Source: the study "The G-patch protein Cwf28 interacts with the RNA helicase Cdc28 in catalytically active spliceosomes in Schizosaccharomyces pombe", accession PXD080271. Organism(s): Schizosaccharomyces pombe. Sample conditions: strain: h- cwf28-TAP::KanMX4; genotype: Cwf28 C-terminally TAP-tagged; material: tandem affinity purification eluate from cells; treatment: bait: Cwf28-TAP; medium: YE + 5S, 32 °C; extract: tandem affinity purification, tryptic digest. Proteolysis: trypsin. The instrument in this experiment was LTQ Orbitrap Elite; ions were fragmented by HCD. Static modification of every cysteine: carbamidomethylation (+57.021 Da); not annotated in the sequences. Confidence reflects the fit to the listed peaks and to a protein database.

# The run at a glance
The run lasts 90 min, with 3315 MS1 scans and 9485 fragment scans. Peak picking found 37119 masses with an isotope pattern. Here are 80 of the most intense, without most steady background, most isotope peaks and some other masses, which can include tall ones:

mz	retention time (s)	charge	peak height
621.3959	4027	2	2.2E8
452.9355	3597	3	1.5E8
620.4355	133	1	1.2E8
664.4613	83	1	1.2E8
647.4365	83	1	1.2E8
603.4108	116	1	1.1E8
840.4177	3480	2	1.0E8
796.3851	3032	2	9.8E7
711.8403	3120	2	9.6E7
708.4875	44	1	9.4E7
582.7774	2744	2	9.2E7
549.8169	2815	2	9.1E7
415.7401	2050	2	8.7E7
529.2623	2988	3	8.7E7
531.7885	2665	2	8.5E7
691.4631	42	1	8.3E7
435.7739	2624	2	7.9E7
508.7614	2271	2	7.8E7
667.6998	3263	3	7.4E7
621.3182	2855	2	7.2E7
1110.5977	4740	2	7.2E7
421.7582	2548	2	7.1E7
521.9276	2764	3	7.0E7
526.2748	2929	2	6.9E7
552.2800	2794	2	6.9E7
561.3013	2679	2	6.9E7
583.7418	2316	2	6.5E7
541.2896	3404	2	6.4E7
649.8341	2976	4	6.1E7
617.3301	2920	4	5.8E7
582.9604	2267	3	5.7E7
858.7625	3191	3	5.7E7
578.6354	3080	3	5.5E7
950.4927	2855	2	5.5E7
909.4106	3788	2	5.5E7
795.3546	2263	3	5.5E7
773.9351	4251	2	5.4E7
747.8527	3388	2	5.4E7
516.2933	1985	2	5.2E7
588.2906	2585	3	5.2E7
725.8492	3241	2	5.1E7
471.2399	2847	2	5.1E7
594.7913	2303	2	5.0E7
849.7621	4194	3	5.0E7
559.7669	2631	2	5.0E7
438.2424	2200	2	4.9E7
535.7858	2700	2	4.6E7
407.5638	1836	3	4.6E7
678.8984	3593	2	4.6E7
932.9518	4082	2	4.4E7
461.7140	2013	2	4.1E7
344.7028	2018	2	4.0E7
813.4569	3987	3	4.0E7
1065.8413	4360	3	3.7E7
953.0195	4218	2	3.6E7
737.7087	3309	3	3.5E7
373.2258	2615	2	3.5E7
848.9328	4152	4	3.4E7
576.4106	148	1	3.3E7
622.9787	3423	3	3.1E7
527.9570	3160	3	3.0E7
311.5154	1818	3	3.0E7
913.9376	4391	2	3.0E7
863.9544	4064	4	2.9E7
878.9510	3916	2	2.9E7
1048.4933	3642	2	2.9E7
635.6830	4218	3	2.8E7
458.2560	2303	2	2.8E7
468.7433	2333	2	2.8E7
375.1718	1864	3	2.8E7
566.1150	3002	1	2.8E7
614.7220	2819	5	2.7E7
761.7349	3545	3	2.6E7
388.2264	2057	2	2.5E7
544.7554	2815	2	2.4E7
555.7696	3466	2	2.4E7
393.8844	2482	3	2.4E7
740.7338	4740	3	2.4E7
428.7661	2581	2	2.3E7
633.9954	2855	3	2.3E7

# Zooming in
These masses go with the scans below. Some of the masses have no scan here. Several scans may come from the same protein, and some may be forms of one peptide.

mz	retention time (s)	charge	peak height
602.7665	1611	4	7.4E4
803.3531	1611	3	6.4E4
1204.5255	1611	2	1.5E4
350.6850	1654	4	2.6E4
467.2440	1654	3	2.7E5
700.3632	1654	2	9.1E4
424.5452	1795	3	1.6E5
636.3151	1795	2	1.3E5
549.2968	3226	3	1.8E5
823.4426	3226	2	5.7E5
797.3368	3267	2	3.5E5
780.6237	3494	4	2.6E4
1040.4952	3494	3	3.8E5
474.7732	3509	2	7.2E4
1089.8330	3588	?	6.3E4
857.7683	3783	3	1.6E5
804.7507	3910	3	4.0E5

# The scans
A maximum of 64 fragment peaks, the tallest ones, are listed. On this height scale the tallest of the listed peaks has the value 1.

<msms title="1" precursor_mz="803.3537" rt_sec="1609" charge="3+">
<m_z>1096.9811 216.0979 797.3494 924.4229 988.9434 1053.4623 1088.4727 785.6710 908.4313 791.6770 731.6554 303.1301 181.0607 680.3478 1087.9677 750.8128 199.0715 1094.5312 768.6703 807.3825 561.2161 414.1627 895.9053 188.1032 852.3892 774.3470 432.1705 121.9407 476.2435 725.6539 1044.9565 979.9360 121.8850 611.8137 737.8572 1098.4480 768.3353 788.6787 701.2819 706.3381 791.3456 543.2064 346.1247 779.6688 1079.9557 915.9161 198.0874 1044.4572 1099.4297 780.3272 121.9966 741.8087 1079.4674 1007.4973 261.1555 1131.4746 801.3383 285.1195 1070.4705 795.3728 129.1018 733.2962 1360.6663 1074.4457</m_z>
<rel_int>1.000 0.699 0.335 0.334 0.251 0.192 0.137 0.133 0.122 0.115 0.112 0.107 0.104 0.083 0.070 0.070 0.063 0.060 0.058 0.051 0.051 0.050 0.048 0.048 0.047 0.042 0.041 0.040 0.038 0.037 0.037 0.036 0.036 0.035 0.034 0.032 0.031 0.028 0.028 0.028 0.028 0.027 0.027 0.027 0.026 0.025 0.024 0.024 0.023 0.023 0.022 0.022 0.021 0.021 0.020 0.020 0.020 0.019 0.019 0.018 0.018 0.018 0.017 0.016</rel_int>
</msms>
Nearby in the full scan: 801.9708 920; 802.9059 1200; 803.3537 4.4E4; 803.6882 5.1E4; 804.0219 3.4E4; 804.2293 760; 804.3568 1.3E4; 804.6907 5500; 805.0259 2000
Proposed sequence: SQSEEGSNDDHKSVTTTESQNK
Confidence in the match: near certain
Other possibilities: n/a
From: Pre-mRNA-splicing factor cwf2 (cwf2, P87126)
Peak annotations: [(129.1018, "y1-H2O"), (188.1032, "a2"), (198.0874, "b2-H2O"), (199.0715, "b2-NH3"), (216.0979, "b2"), (261.1555, "y2"), (285.1195, "b3-H2O"), (303.1301, "b3"), (346.1247, "int(SEE)"), (414.1627, "b4-H2O"), (432.1705, "b4"), (476.2435, "y4"), (543.2064, "b5-H2O"), (561.2161, "b5"), (611.8137, "y11++"), (680.3478, "y12++"), (701.2819, "b13++"), (706.3381, "y6"), (731.6554, "y20+++"), (737.8572, "y13++"), (741.8087, "b14-H2O++"), (750.8128, "b14++"), (774.3470, "y21+++"), (795.3728, "y14++"), (797.3494, "prec-H2O+++"), (801.3383, "b15++"), (807.3825, "y7"), (852.3892, "y15++"), (895.9053, "y16++"), (908.4313, "y8"), (915.9161, "y17-NH3++"), (924.4229, "y17++"), (979.9360, "y18-H2O++"), (988.9434, "y18++"), (1007.4973, "y9"), (1044.4572, "y19-H2O++"), (1044.9565, "y19-NH3++"), (1053.4623, "y19++"), (1074.4457, "b20++"), (1087.9677, "y20-H2O++"), (1088.4727, "y20-NH3++"), (1094.5312, "y10"), (1096.9811, "y20++"), (1131.4746, "b21++")]

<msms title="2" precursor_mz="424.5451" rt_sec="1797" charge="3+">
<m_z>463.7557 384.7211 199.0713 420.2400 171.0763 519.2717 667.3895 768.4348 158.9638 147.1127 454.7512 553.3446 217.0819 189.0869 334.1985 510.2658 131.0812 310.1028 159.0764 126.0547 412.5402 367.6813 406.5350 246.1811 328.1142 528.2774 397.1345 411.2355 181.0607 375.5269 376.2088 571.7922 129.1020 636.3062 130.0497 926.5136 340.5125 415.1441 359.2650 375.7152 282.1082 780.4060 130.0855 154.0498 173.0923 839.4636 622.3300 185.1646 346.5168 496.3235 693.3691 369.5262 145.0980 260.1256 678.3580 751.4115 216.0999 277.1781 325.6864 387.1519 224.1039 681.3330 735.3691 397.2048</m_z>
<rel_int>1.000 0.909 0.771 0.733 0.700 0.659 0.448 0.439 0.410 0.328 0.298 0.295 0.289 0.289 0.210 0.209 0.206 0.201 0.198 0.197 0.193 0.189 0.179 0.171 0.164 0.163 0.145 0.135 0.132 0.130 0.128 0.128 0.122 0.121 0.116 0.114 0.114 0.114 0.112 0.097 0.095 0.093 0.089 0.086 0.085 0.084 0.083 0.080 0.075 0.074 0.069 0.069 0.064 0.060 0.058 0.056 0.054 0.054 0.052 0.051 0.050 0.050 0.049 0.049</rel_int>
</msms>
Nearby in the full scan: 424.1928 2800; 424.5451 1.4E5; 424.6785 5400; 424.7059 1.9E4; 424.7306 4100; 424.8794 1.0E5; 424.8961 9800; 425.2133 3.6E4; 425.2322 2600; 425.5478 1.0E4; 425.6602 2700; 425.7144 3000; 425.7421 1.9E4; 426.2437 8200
Proposed sequence: ESESATNGHLVK
Confidence in the match: near certain
Other possibilities: n/a
From: Pre-mRNA-splicing factor cwf17 (cwf17, O94620)
Peak annotations: [(129.1020, "y1-H2O"), (130.0855, "y1-NH3"), (131.0812, "int(SA-CO)"), (145.0980, "int(AT-CO)"), (147.1127, "y1"), (159.0764, "int(SA)"), (173.0923, "int(AT)"), (189.0869, "a2"), (199.0713, "b2-H2O"), (216.0999, "int(TN)"), (217.0819, "b2"), (246.1811, "y2"), (260.1256, "int(SAT)"), (277.1781, "y5++"), (325.6864, "y6-NH3++"), (328.1142, "b3-H2O"), (334.1985, "y6++"), (359.2650, "y3"), (375.7152, "y7-H2O++"), (376.2088, "y7-NH3++"), (384.7211, "y7++"), (411.2355, "y8-H2O++"), (415.1441, "b4-H2O"), (420.2400, "y8++"), (454.7512, "y9-H2O++"), (463.7557, "y9++"), (496.3235, "y4"), (519.2717, "y10-H2O++"), (528.2774, "y10++"), (553.3446, "y5"), (571.7922, "y11++"), (667.3895, "y6"), (751.4115, "y7-NH3"), (768.4348, "y7")]

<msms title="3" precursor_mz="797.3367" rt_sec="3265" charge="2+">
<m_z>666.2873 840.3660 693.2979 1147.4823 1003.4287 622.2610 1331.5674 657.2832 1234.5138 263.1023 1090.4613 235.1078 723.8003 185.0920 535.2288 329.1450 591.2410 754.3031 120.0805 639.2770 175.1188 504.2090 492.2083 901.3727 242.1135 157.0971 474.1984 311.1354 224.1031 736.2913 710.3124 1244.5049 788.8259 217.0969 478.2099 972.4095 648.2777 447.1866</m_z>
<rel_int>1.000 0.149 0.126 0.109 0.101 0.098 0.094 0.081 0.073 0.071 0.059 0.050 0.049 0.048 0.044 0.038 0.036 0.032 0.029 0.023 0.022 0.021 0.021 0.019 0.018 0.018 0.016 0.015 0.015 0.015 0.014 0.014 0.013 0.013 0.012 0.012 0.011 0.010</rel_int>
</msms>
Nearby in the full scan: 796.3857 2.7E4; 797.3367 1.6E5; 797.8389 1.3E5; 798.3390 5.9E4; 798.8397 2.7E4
Proposed sequence: FDPSGSYFASGGMDR
Confidence in the match: near certain
Other possibilities: n/a
From: Pre-mRNA-splicing factor cwf17 (cwf17, O94620)
Peak annotations: [(120.0805, "Imm-F"), (157.0971, "int(PS-CO)"), (175.1188, "y1"), (185.0920, "int(PS)"), (224.1031, "int(PSG-H2O)"), (235.1078, "a2"), (242.1135, "int(PSG)"), (263.1023, "b2"), (329.1450, "int(PSGS)"), (447.1866, "b4"), (478.2099, "y4"), (492.2083, "int(PSGSY)"), (504.2090, "b5"), (535.2288, "y5"), (591.2410, "b6"), (622.2610, "y6"), (639.2770, "int(PSGSYF)"), (657.2832, "y13-H2O++"), (666.2873, "y13++"), (693.2979, "y7"), (723.8003, "y14++"), (736.2913, "b7-H2O"), (754.3031, "b7"), (788.8259, "prec-NH3++"), (840.3660, "y8"), (901.3727, "b8"), (972.4095, "b9"), (1003.4287, "y9"), (1090.4613, "y10"), (1147.4823, "y11"), (1234.5138, "y12"), (1331.5674, "y13")]

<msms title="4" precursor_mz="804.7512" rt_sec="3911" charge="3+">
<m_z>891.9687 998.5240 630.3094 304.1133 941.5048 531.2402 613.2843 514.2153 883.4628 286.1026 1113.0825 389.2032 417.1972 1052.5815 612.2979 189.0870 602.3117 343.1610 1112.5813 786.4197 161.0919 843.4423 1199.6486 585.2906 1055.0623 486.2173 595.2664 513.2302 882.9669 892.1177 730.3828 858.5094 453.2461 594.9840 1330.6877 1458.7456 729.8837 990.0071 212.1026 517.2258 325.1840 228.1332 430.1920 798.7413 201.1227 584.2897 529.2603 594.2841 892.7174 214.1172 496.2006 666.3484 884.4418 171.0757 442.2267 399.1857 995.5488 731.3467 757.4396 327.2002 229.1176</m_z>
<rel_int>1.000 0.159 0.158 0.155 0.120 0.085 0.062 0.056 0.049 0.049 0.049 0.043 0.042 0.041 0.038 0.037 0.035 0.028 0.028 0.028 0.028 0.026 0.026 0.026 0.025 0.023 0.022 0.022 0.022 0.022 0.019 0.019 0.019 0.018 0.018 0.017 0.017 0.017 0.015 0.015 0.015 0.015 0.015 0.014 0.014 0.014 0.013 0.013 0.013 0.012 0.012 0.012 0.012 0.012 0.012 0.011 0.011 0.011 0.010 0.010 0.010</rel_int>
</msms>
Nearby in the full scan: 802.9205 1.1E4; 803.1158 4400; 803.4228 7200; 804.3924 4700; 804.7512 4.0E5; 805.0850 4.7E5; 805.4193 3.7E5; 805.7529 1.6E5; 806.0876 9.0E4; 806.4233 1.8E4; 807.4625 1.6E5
Proposed sequence: TSDLNVPNLQMFGHTAEVLVAR
Confidence in the match: near certain
Other possibilities: n/a
From: Pre-mRNA-splicing factor cwf17 (cwf17, O94620)
Peak annotations: [(161.0919, "a2"), (171.0757, "b2-H2O"), (189.0870, "b2"), (201.1227, "int(DL-CO)"), (212.1026, "int(PN)"), (214.1172, "int(NV)"), (228.1332, "int(LN)"), (229.1176, "int(DL)"), (286.1026, "b3-H2O"), (304.1133, "b3"), (325.1840, "int(PNL)"), (327.2002, "int(LNV)"), (343.1610, "int(DLN)"), (389.2032, "a4"), (399.1857, "b4-H2O"), (417.1972, "b4"), (430.1920, "int(SDLN)"), (442.2267, "int(DLNV)"), (453.2461, "int(PNLQ)"), (513.2302, "b5-H2O"), (514.2153, "b5-NH3"), (531.2402, "b5"), (584.2897, "int(PNLQM)"), (602.3117, "a6"), (612.2979, "b6-H2O"), (613.2843, "b6-NH3"), (630.3094, "b6"), (729.8837, "y13++"), (730.3828, "y13++ isotope"), (786.4197, "y14++"), (798.7413, "prec-H2O+++"), (843.4423, "y15++"), (858.5094, "y8"), (882.9669, "y16-H2O++"), (883.4628, "y16-NH3++"), (891.9687, "y16++"), (941.5048, "y17++"), (990.0071, "y18-NH3++"), (998.5240, "y18++"), (1052.5815, "y10"), (1055.0623, "y19++"), (1112.5813, "y20++"), (1113.0825, "y20++ isotope"), (1199.6486, "y11"), (1330.6877, "y12"), (1458.7456, "y13")]

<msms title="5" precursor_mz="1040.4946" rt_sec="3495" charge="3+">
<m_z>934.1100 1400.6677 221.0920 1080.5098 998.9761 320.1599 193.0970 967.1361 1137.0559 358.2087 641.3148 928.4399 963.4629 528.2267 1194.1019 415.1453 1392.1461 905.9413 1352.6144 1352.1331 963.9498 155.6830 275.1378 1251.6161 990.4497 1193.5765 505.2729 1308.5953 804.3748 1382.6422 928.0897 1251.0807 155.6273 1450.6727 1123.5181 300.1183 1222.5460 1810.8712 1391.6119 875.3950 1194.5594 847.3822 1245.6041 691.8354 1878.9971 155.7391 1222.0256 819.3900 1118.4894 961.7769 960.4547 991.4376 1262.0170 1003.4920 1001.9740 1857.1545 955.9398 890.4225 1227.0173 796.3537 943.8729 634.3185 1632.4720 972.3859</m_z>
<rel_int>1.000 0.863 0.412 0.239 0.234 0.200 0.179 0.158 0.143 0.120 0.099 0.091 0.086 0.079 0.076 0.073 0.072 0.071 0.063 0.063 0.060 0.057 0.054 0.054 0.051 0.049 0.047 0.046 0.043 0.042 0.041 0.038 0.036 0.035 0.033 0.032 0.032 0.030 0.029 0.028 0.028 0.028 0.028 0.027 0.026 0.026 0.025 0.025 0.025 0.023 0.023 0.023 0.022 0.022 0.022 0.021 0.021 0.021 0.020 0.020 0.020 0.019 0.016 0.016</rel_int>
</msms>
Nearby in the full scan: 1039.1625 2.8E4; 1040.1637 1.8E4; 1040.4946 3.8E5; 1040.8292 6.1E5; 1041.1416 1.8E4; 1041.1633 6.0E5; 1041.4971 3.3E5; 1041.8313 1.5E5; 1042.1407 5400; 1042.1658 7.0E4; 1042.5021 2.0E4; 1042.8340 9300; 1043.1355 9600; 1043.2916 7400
Proposed sequence: GYVPSDDLLYADGANSVHNQLAANEFPNK
Confidence in the match: near certain
Other possibilities: n/a
From: Pre-mRNA-splicing factor cwf2 (cwf2, P87126)
Peak annotations: [(193.0970, "a2"), (221.0920, "b2"), (300.1183, "int(PSD)"), (320.1599, "b3"), (358.2087, "y3"), (415.1453, "int(PSDD)"), (505.2729, "y4"), (528.2267, "int(PSDDL)"), (634.3185, "y5"), (641.3148, "int(PSDDLL)"), (691.8354, "y12++"), (819.3900, "y7"), (847.3822, "b8"), (890.4225, "y8"), (905.9413, "y17++"), (934.1100, "y26+++"), (960.4547, "b9"), (963.4629, "y18++"), (990.4497, "y19-NH3++"), (998.9761, "y19++"), (1080.5098, "y20++"), (1123.5181, "b10"), (1137.0559, "y21++"), (1193.5765, "y22++"), (1194.5594, "b11"), (1245.6041, "y11"), (1308.5953, "y24++"), (1352.1331, "y25++"), (1392.1461, "y26-NH3++"), (1400.6677, "y26++"), (1810.8712, "y17")]

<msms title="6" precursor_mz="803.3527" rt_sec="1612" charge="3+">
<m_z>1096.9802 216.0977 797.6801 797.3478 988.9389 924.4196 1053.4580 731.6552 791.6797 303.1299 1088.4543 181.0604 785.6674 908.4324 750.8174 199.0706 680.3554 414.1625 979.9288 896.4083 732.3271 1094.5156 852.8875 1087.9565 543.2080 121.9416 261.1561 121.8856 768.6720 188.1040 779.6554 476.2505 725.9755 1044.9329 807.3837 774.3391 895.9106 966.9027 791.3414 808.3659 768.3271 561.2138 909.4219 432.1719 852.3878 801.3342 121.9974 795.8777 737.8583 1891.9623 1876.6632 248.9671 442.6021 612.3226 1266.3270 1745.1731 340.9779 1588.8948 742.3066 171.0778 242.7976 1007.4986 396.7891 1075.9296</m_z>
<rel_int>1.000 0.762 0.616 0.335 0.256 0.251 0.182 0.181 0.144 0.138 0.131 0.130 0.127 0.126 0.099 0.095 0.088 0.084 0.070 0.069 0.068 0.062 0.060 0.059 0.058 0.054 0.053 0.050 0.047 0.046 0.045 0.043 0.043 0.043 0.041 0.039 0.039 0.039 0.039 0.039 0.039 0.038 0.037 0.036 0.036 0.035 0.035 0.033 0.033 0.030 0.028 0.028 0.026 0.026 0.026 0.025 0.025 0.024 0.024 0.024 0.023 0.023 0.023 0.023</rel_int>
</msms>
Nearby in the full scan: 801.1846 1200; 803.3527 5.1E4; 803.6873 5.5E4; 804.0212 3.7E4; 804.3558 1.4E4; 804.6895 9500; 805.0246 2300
The same precursor as scan 1 and at about the same time. Recurring here: scan 1's y15++, y16++, y17++, y18++, y19++, y20++, y20+++ and y21+++.
Proposed sequence: SQSEEGSNDDHKSVTTTESQNK
Confidence in the match: near certain
Other possibilities: n/a
From: Pre-mRNA-splicing factor cwf2 (cwf2, P87126)
Peak annotations: [(188.1040, "a2"), (199.0706, "b2-NH3"), (216.0977, "b2"), (261.1561, "y2"), (303.1299, "b3"), (414.1625, "b4-H2O"), (432.1719, "b4"), (476.2505, "y4"), (543.2080, "b5-H2O"), (561.2138, "b5"), (731.6552, "y20+++"), (737.8583, "y13++"), (742.3066, "b14-NH3++"), (750.8174, "b14++"), (774.3391, "y21+++"), (797.3478, "prec-H2O+++"), (797.6801, "prec-NH3+++"), (801.3342, "b15++"), (807.3837, "y7"), (852.3878, "y15++"), (852.8875, "y15++ isotope"), (895.9106, "y16++"), (896.4083, "y16++ isotope"), (908.4324, "y8"), (924.4196, "y17++"), (966.9027, "b18++"), (979.9288, "y18-H2O++"), (988.9389, "y18++"), (1007.4986, "y9"), (1053.4580, "y19++"), (1088.4543, "y20-NH3++"), (1096.9802, "y20++")]

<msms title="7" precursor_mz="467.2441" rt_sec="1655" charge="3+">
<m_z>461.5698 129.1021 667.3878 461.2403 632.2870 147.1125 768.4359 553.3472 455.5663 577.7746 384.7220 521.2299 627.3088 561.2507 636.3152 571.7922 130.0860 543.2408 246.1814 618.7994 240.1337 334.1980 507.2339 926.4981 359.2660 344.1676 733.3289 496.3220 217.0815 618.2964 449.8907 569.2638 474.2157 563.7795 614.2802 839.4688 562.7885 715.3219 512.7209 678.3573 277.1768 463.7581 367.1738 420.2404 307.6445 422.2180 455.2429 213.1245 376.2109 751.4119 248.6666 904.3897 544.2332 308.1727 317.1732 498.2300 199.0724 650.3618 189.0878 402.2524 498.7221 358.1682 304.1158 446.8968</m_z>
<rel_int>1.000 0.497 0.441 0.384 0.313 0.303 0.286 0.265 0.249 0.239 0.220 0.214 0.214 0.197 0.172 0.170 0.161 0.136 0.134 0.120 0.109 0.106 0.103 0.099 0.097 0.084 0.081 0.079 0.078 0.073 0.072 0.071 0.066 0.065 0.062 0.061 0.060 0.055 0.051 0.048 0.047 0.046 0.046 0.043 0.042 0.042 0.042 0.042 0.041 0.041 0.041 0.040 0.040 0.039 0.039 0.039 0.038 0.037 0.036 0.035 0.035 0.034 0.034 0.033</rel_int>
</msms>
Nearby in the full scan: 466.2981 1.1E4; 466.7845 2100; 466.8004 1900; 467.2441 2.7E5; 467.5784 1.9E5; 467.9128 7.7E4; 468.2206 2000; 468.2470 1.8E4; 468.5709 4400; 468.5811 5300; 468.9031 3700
Compared with scan 2, the neutral mass is about 128.10 Da heavier. Shared peaks include that scan's y5++, y6, y6++, y7, y7++, y8++, y9++ and y11++.
Proposed sequence: KESESATNGHLVK
Confidence in the match: near certain
Other possibilities: n/a
From: Pre-mRNA-splicing factor cwf17 (cwf17, O94620)
Peak annotations: [(129.1021, "y1-H2O"), (130.0860, "y1-NH3"), (147.1125, "y1"), (189.0878, "int(ES-CO)"), (199.0724, "int(ES-H2O)"), (217.0815, "int(ES)"), (240.1337, "b2-H2O"), (246.1814, "y2"), (248.6666, "y4++"), (277.1768, "y5++"), (304.1158, "int(SES)"), (307.6445, "b6-H2O++"), (308.1727, "int(GHL)"), (334.1980, "y6++"), (358.1682, "b7-H2O++"), (359.2660, "y3"), (367.1738, "b7++"), (376.2109, "y7-NH3++"), (384.7220, "y7++"), (420.2404, "y8++"), (455.2429, "y9-NH3++"), (461.2403, "prec-H2O+++"), (461.5698, "prec-NH3+++"), (463.7581, "y9++"), (474.2157, "b4"), (496.3220, "y4"), (512.7209, "b10-NH3++"), (521.2299, "b10++"), (543.2408, "b5-H2O"), (544.2332, "b5-NH3"), (553.3472, "y5"), (561.2507, "b5"), (562.7885, "y11-H2O++"), (569.2638, "b11-NH3++"), (571.7922, "y11++"), (577.7746, "b11++"), (614.2802, "b6-H2O"), (618.2964, "b12-H2O++"), (618.7994, "b12-NH3++"), (627.3088, "b12++"), (632.2870, "b6"), (636.3152, "y12++"), (650.3618, "y6-NH3"), (667.3878, "y6"), (715.3219, "b7-H2O"), (733.3289, "b7"), (751.4119, "y7-NH3"), (768.4359, "y7"), (839.4688, "y8"), (904.3897, "b9"), (926.4981, "y9")]

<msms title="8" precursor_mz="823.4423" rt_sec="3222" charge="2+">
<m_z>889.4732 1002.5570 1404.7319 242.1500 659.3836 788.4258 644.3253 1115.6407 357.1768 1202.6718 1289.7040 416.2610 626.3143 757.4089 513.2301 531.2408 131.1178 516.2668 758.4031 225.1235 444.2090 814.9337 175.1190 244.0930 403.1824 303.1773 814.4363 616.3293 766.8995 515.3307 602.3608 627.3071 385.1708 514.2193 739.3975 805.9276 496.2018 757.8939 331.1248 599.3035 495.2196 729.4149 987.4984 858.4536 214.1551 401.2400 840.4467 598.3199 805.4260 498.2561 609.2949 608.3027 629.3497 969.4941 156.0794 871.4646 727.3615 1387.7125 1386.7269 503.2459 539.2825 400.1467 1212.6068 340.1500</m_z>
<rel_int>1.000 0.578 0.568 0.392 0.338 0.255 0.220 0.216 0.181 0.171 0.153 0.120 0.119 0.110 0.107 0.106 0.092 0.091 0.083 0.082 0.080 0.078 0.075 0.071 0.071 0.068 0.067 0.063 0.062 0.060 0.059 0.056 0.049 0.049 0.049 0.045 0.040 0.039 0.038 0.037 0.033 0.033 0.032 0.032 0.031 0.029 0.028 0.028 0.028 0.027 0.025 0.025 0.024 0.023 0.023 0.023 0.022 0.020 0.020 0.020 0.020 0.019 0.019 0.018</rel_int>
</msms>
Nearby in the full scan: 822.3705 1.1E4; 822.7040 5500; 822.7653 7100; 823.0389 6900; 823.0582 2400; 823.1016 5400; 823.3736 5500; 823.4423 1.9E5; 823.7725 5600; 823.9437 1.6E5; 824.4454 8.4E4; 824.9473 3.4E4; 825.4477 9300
Proposed sequence: IQDSSLITEGSVLQR
Confidence in the match: near certain
Other possibilities: n/a
From: Pre-mRNA-splicing factor cwf17 (cwf17, O94620)
Peak annotations: [(175.1190, "y1"), (214.1551, "a2"), (225.1235, "b2-NH3"), (242.1500, "b2"), (244.0930, "int(QD)"), (303.1773, "y2"), (331.1248, "int(QDS)"), (340.1500, "b3-NH3"), (357.1768, "b3"), (401.2400, "int(SSLI)"), (403.1824, "int(DSSL)"), (416.2610, "y3"), (444.2090, "b4"), (503.2459, "a5"), (513.2301, "b5-H2O"), (514.2193, "b5-NH3"), (515.3307, "y4"), (531.2408, "b5"), (602.3608, "y5"), (616.3293, "a6"), (626.3143, "b6-H2O"), (644.3253, "b6"), (659.3836, "y6"), (729.4149, "a7"), (739.3975, "b7-H2O"), (757.4089, "b7"), (757.8939, "y14-H2O++"), (766.8995, "y14++"), (788.4258, "y7"), (814.4363, "prec-H2O++"), (814.9337, "prec-NH3++"), (840.4467, "b8-H2O"), (858.4536, "b8"), (871.4646, "y8-H2O"), (889.4732, "y8"), (969.4941, "b9-H2O"), (987.4984, "b9"), (1002.5570, "y9"), (1115.6407, "y10"), (1202.6718, "y11"), (1212.6068, "b12-H2O"), (1289.7040, "y12"), (1386.7269, "y13-H2O"), (1387.7125, "y13-NH3"), (1404.7319, "y13")]

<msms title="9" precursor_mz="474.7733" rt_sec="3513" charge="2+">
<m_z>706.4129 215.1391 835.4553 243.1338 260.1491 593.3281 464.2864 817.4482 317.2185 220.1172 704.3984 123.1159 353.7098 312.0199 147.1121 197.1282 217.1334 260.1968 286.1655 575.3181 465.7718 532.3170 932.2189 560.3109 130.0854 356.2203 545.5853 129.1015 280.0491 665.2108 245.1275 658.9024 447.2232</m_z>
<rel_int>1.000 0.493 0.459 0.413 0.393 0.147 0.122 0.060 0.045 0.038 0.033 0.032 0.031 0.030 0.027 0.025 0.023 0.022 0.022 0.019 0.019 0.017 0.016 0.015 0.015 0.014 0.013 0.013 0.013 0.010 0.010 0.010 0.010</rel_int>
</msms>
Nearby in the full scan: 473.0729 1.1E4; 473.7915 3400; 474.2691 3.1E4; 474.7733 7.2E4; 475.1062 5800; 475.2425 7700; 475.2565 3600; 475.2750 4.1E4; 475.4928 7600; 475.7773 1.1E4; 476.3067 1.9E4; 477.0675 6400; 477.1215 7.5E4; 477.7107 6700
Proposed sequence: LELEFGLK
Confidence in the match: near certain
Other possibilities: n/a
From: Pre-mRNA-splicing factor cwf2 (cwf2, P87126)
Peak annotations: [(129.1015, "y1-H2O"), (130.0854, "y1-NH3"), (147.1121, "y1"), (215.1391, "a2"), (243.1338, "b2"), (260.1968, "y2"), (317.2185, "y3"), (353.7098, "y6++"), (356.2203, "b3"), (447.2232, "int(LEFG)"), (464.2864, "y4"), (465.7718, "prec-H2O++"), (575.3181, "y5-H2O"), (593.3281, "y5"), (706.4129, "y6"), (817.4482, "y7-H2O"), (835.4553, "y7")]

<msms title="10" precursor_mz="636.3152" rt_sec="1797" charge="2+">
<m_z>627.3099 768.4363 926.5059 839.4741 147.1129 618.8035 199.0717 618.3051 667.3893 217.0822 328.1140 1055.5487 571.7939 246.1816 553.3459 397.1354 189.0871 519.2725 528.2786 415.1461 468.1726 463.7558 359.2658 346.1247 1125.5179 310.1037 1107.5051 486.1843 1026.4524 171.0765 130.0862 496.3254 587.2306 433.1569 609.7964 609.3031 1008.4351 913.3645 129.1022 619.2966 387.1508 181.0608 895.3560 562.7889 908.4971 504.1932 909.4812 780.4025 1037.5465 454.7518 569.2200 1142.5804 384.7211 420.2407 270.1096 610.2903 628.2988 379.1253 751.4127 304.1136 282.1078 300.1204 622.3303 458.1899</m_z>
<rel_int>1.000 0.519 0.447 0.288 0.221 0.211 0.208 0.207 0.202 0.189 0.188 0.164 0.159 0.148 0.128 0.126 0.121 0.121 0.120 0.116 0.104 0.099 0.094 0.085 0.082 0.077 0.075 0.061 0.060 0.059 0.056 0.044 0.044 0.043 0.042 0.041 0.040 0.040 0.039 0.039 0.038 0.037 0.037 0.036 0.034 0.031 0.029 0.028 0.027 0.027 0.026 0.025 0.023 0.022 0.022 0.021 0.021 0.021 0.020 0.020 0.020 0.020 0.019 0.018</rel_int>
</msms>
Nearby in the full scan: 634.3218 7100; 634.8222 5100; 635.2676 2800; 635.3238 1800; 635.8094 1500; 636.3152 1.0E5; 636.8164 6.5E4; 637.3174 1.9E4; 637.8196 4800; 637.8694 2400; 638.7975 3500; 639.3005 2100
Same neutral mass as scan 2, at another charge and at about the same time. Recurring here: that scan's y5, y6, y7, y7++, y8++, y9++, y10++ and y11++.
Proposed sequence: ESESATNGHLVK
Confidence in the match: near certain
Other possibilities: n/a
From: Pre-mRNA-splicing factor cwf17 (cwf17, O94620)
Peak annotations: [(129.1022, "y1-H2O"), (130.0862, "y1-NH3"), (147.1129, "y1"), (189.0871, "a2"), (199.0717, "b2-H2O"), (217.0822, "b2"), (246.1816, "y2"), (304.1136, "int(SES)"), (328.1140, "b3-H2O"), (346.1247, "b3"), (359.2658, "y3"), (384.7211, "y7++"), (415.1461, "b4-H2O"), (420.2407, "y8++"), (433.1569, "b4"), (454.7518, "y9-H2O++"), (463.7558, "y9++"), (486.1843, "b5-H2O"), (496.3254, "y4"), (504.1932, "b5"), (519.2725, "y10-H2O++"), (528.2786, "y10++"), (553.3459, "y5"), (562.7889, "y11-H2O++"), (571.7939, "y11++"), (587.2306, "b6-H2O"), (627.3099, "prec-H2O++"), (667.3893, "y6"), (751.4127, "y7-NH3"), (768.4363, "y7"), (839.4741, "y8"), (895.3560, "b9-H2O"), (908.4971, "y9-H2O"), (909.4812, "y9-NH3"), (913.3645, "b9"), (926.5059, "y9"), (1008.4351, "b10-H2O"), (1026.4524, "b10"), (1037.5465, "y10-H2O"), (1055.5487, "y10"), (1107.5051, "b11-H2O"), (1125.5179, "b11"), (1142.5804, "y11")]

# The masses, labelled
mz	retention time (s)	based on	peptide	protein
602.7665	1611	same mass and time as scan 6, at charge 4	SQSEEGSNDDHKSVTTTESQNK	cwf2
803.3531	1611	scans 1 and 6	SQSEEGSNDDHKSVTTTESQNK	cwf2
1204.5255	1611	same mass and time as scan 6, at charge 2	SQSEEGSNDDHKSVTTTESQNK	cwf2
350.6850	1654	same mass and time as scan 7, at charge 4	KESESATNGHLVK	cwf17
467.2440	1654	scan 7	KESESATNGHLVK	cwf17
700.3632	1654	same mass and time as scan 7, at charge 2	KESESATNGHLVK	cwf17
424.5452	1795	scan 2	ESESATNGHLVK	cwf17
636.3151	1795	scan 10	ESESATNGHLVK	cwf17
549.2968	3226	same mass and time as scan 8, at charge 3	IQDSSLITEGSVLQR	cwf17
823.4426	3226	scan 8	IQDSSLITEGSVLQR	cwf17
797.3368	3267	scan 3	FDPSGSYFASGGMDR	cwf17
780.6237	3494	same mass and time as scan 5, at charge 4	GYVPSDDLLYADGANSVHNQLAANEFPNK	cwf2
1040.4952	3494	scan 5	GYVPSDDLLYADGANSVHNQLAANEFPNK	cwf2
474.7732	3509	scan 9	LELEFGLK	cwf2
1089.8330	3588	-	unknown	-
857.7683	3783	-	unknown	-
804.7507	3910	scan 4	TSDLNVPNLQMFGHTAEVLVAR	cwf17

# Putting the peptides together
- Scans 1, 5, 6 and 9: 3 peptides of Pre-mRNA-splicing factor cwf2 (cwf2, P87126). These scans cover residues 297-355 of its 388 residues.
- Scans 2, 3, 4, 7, 8 and 10: 5 peptides of Pre-mRNA-splicing factor cwf17 (cwf17, O94620). These scans cover residues 5-17 and 21-72 of its 340 residues.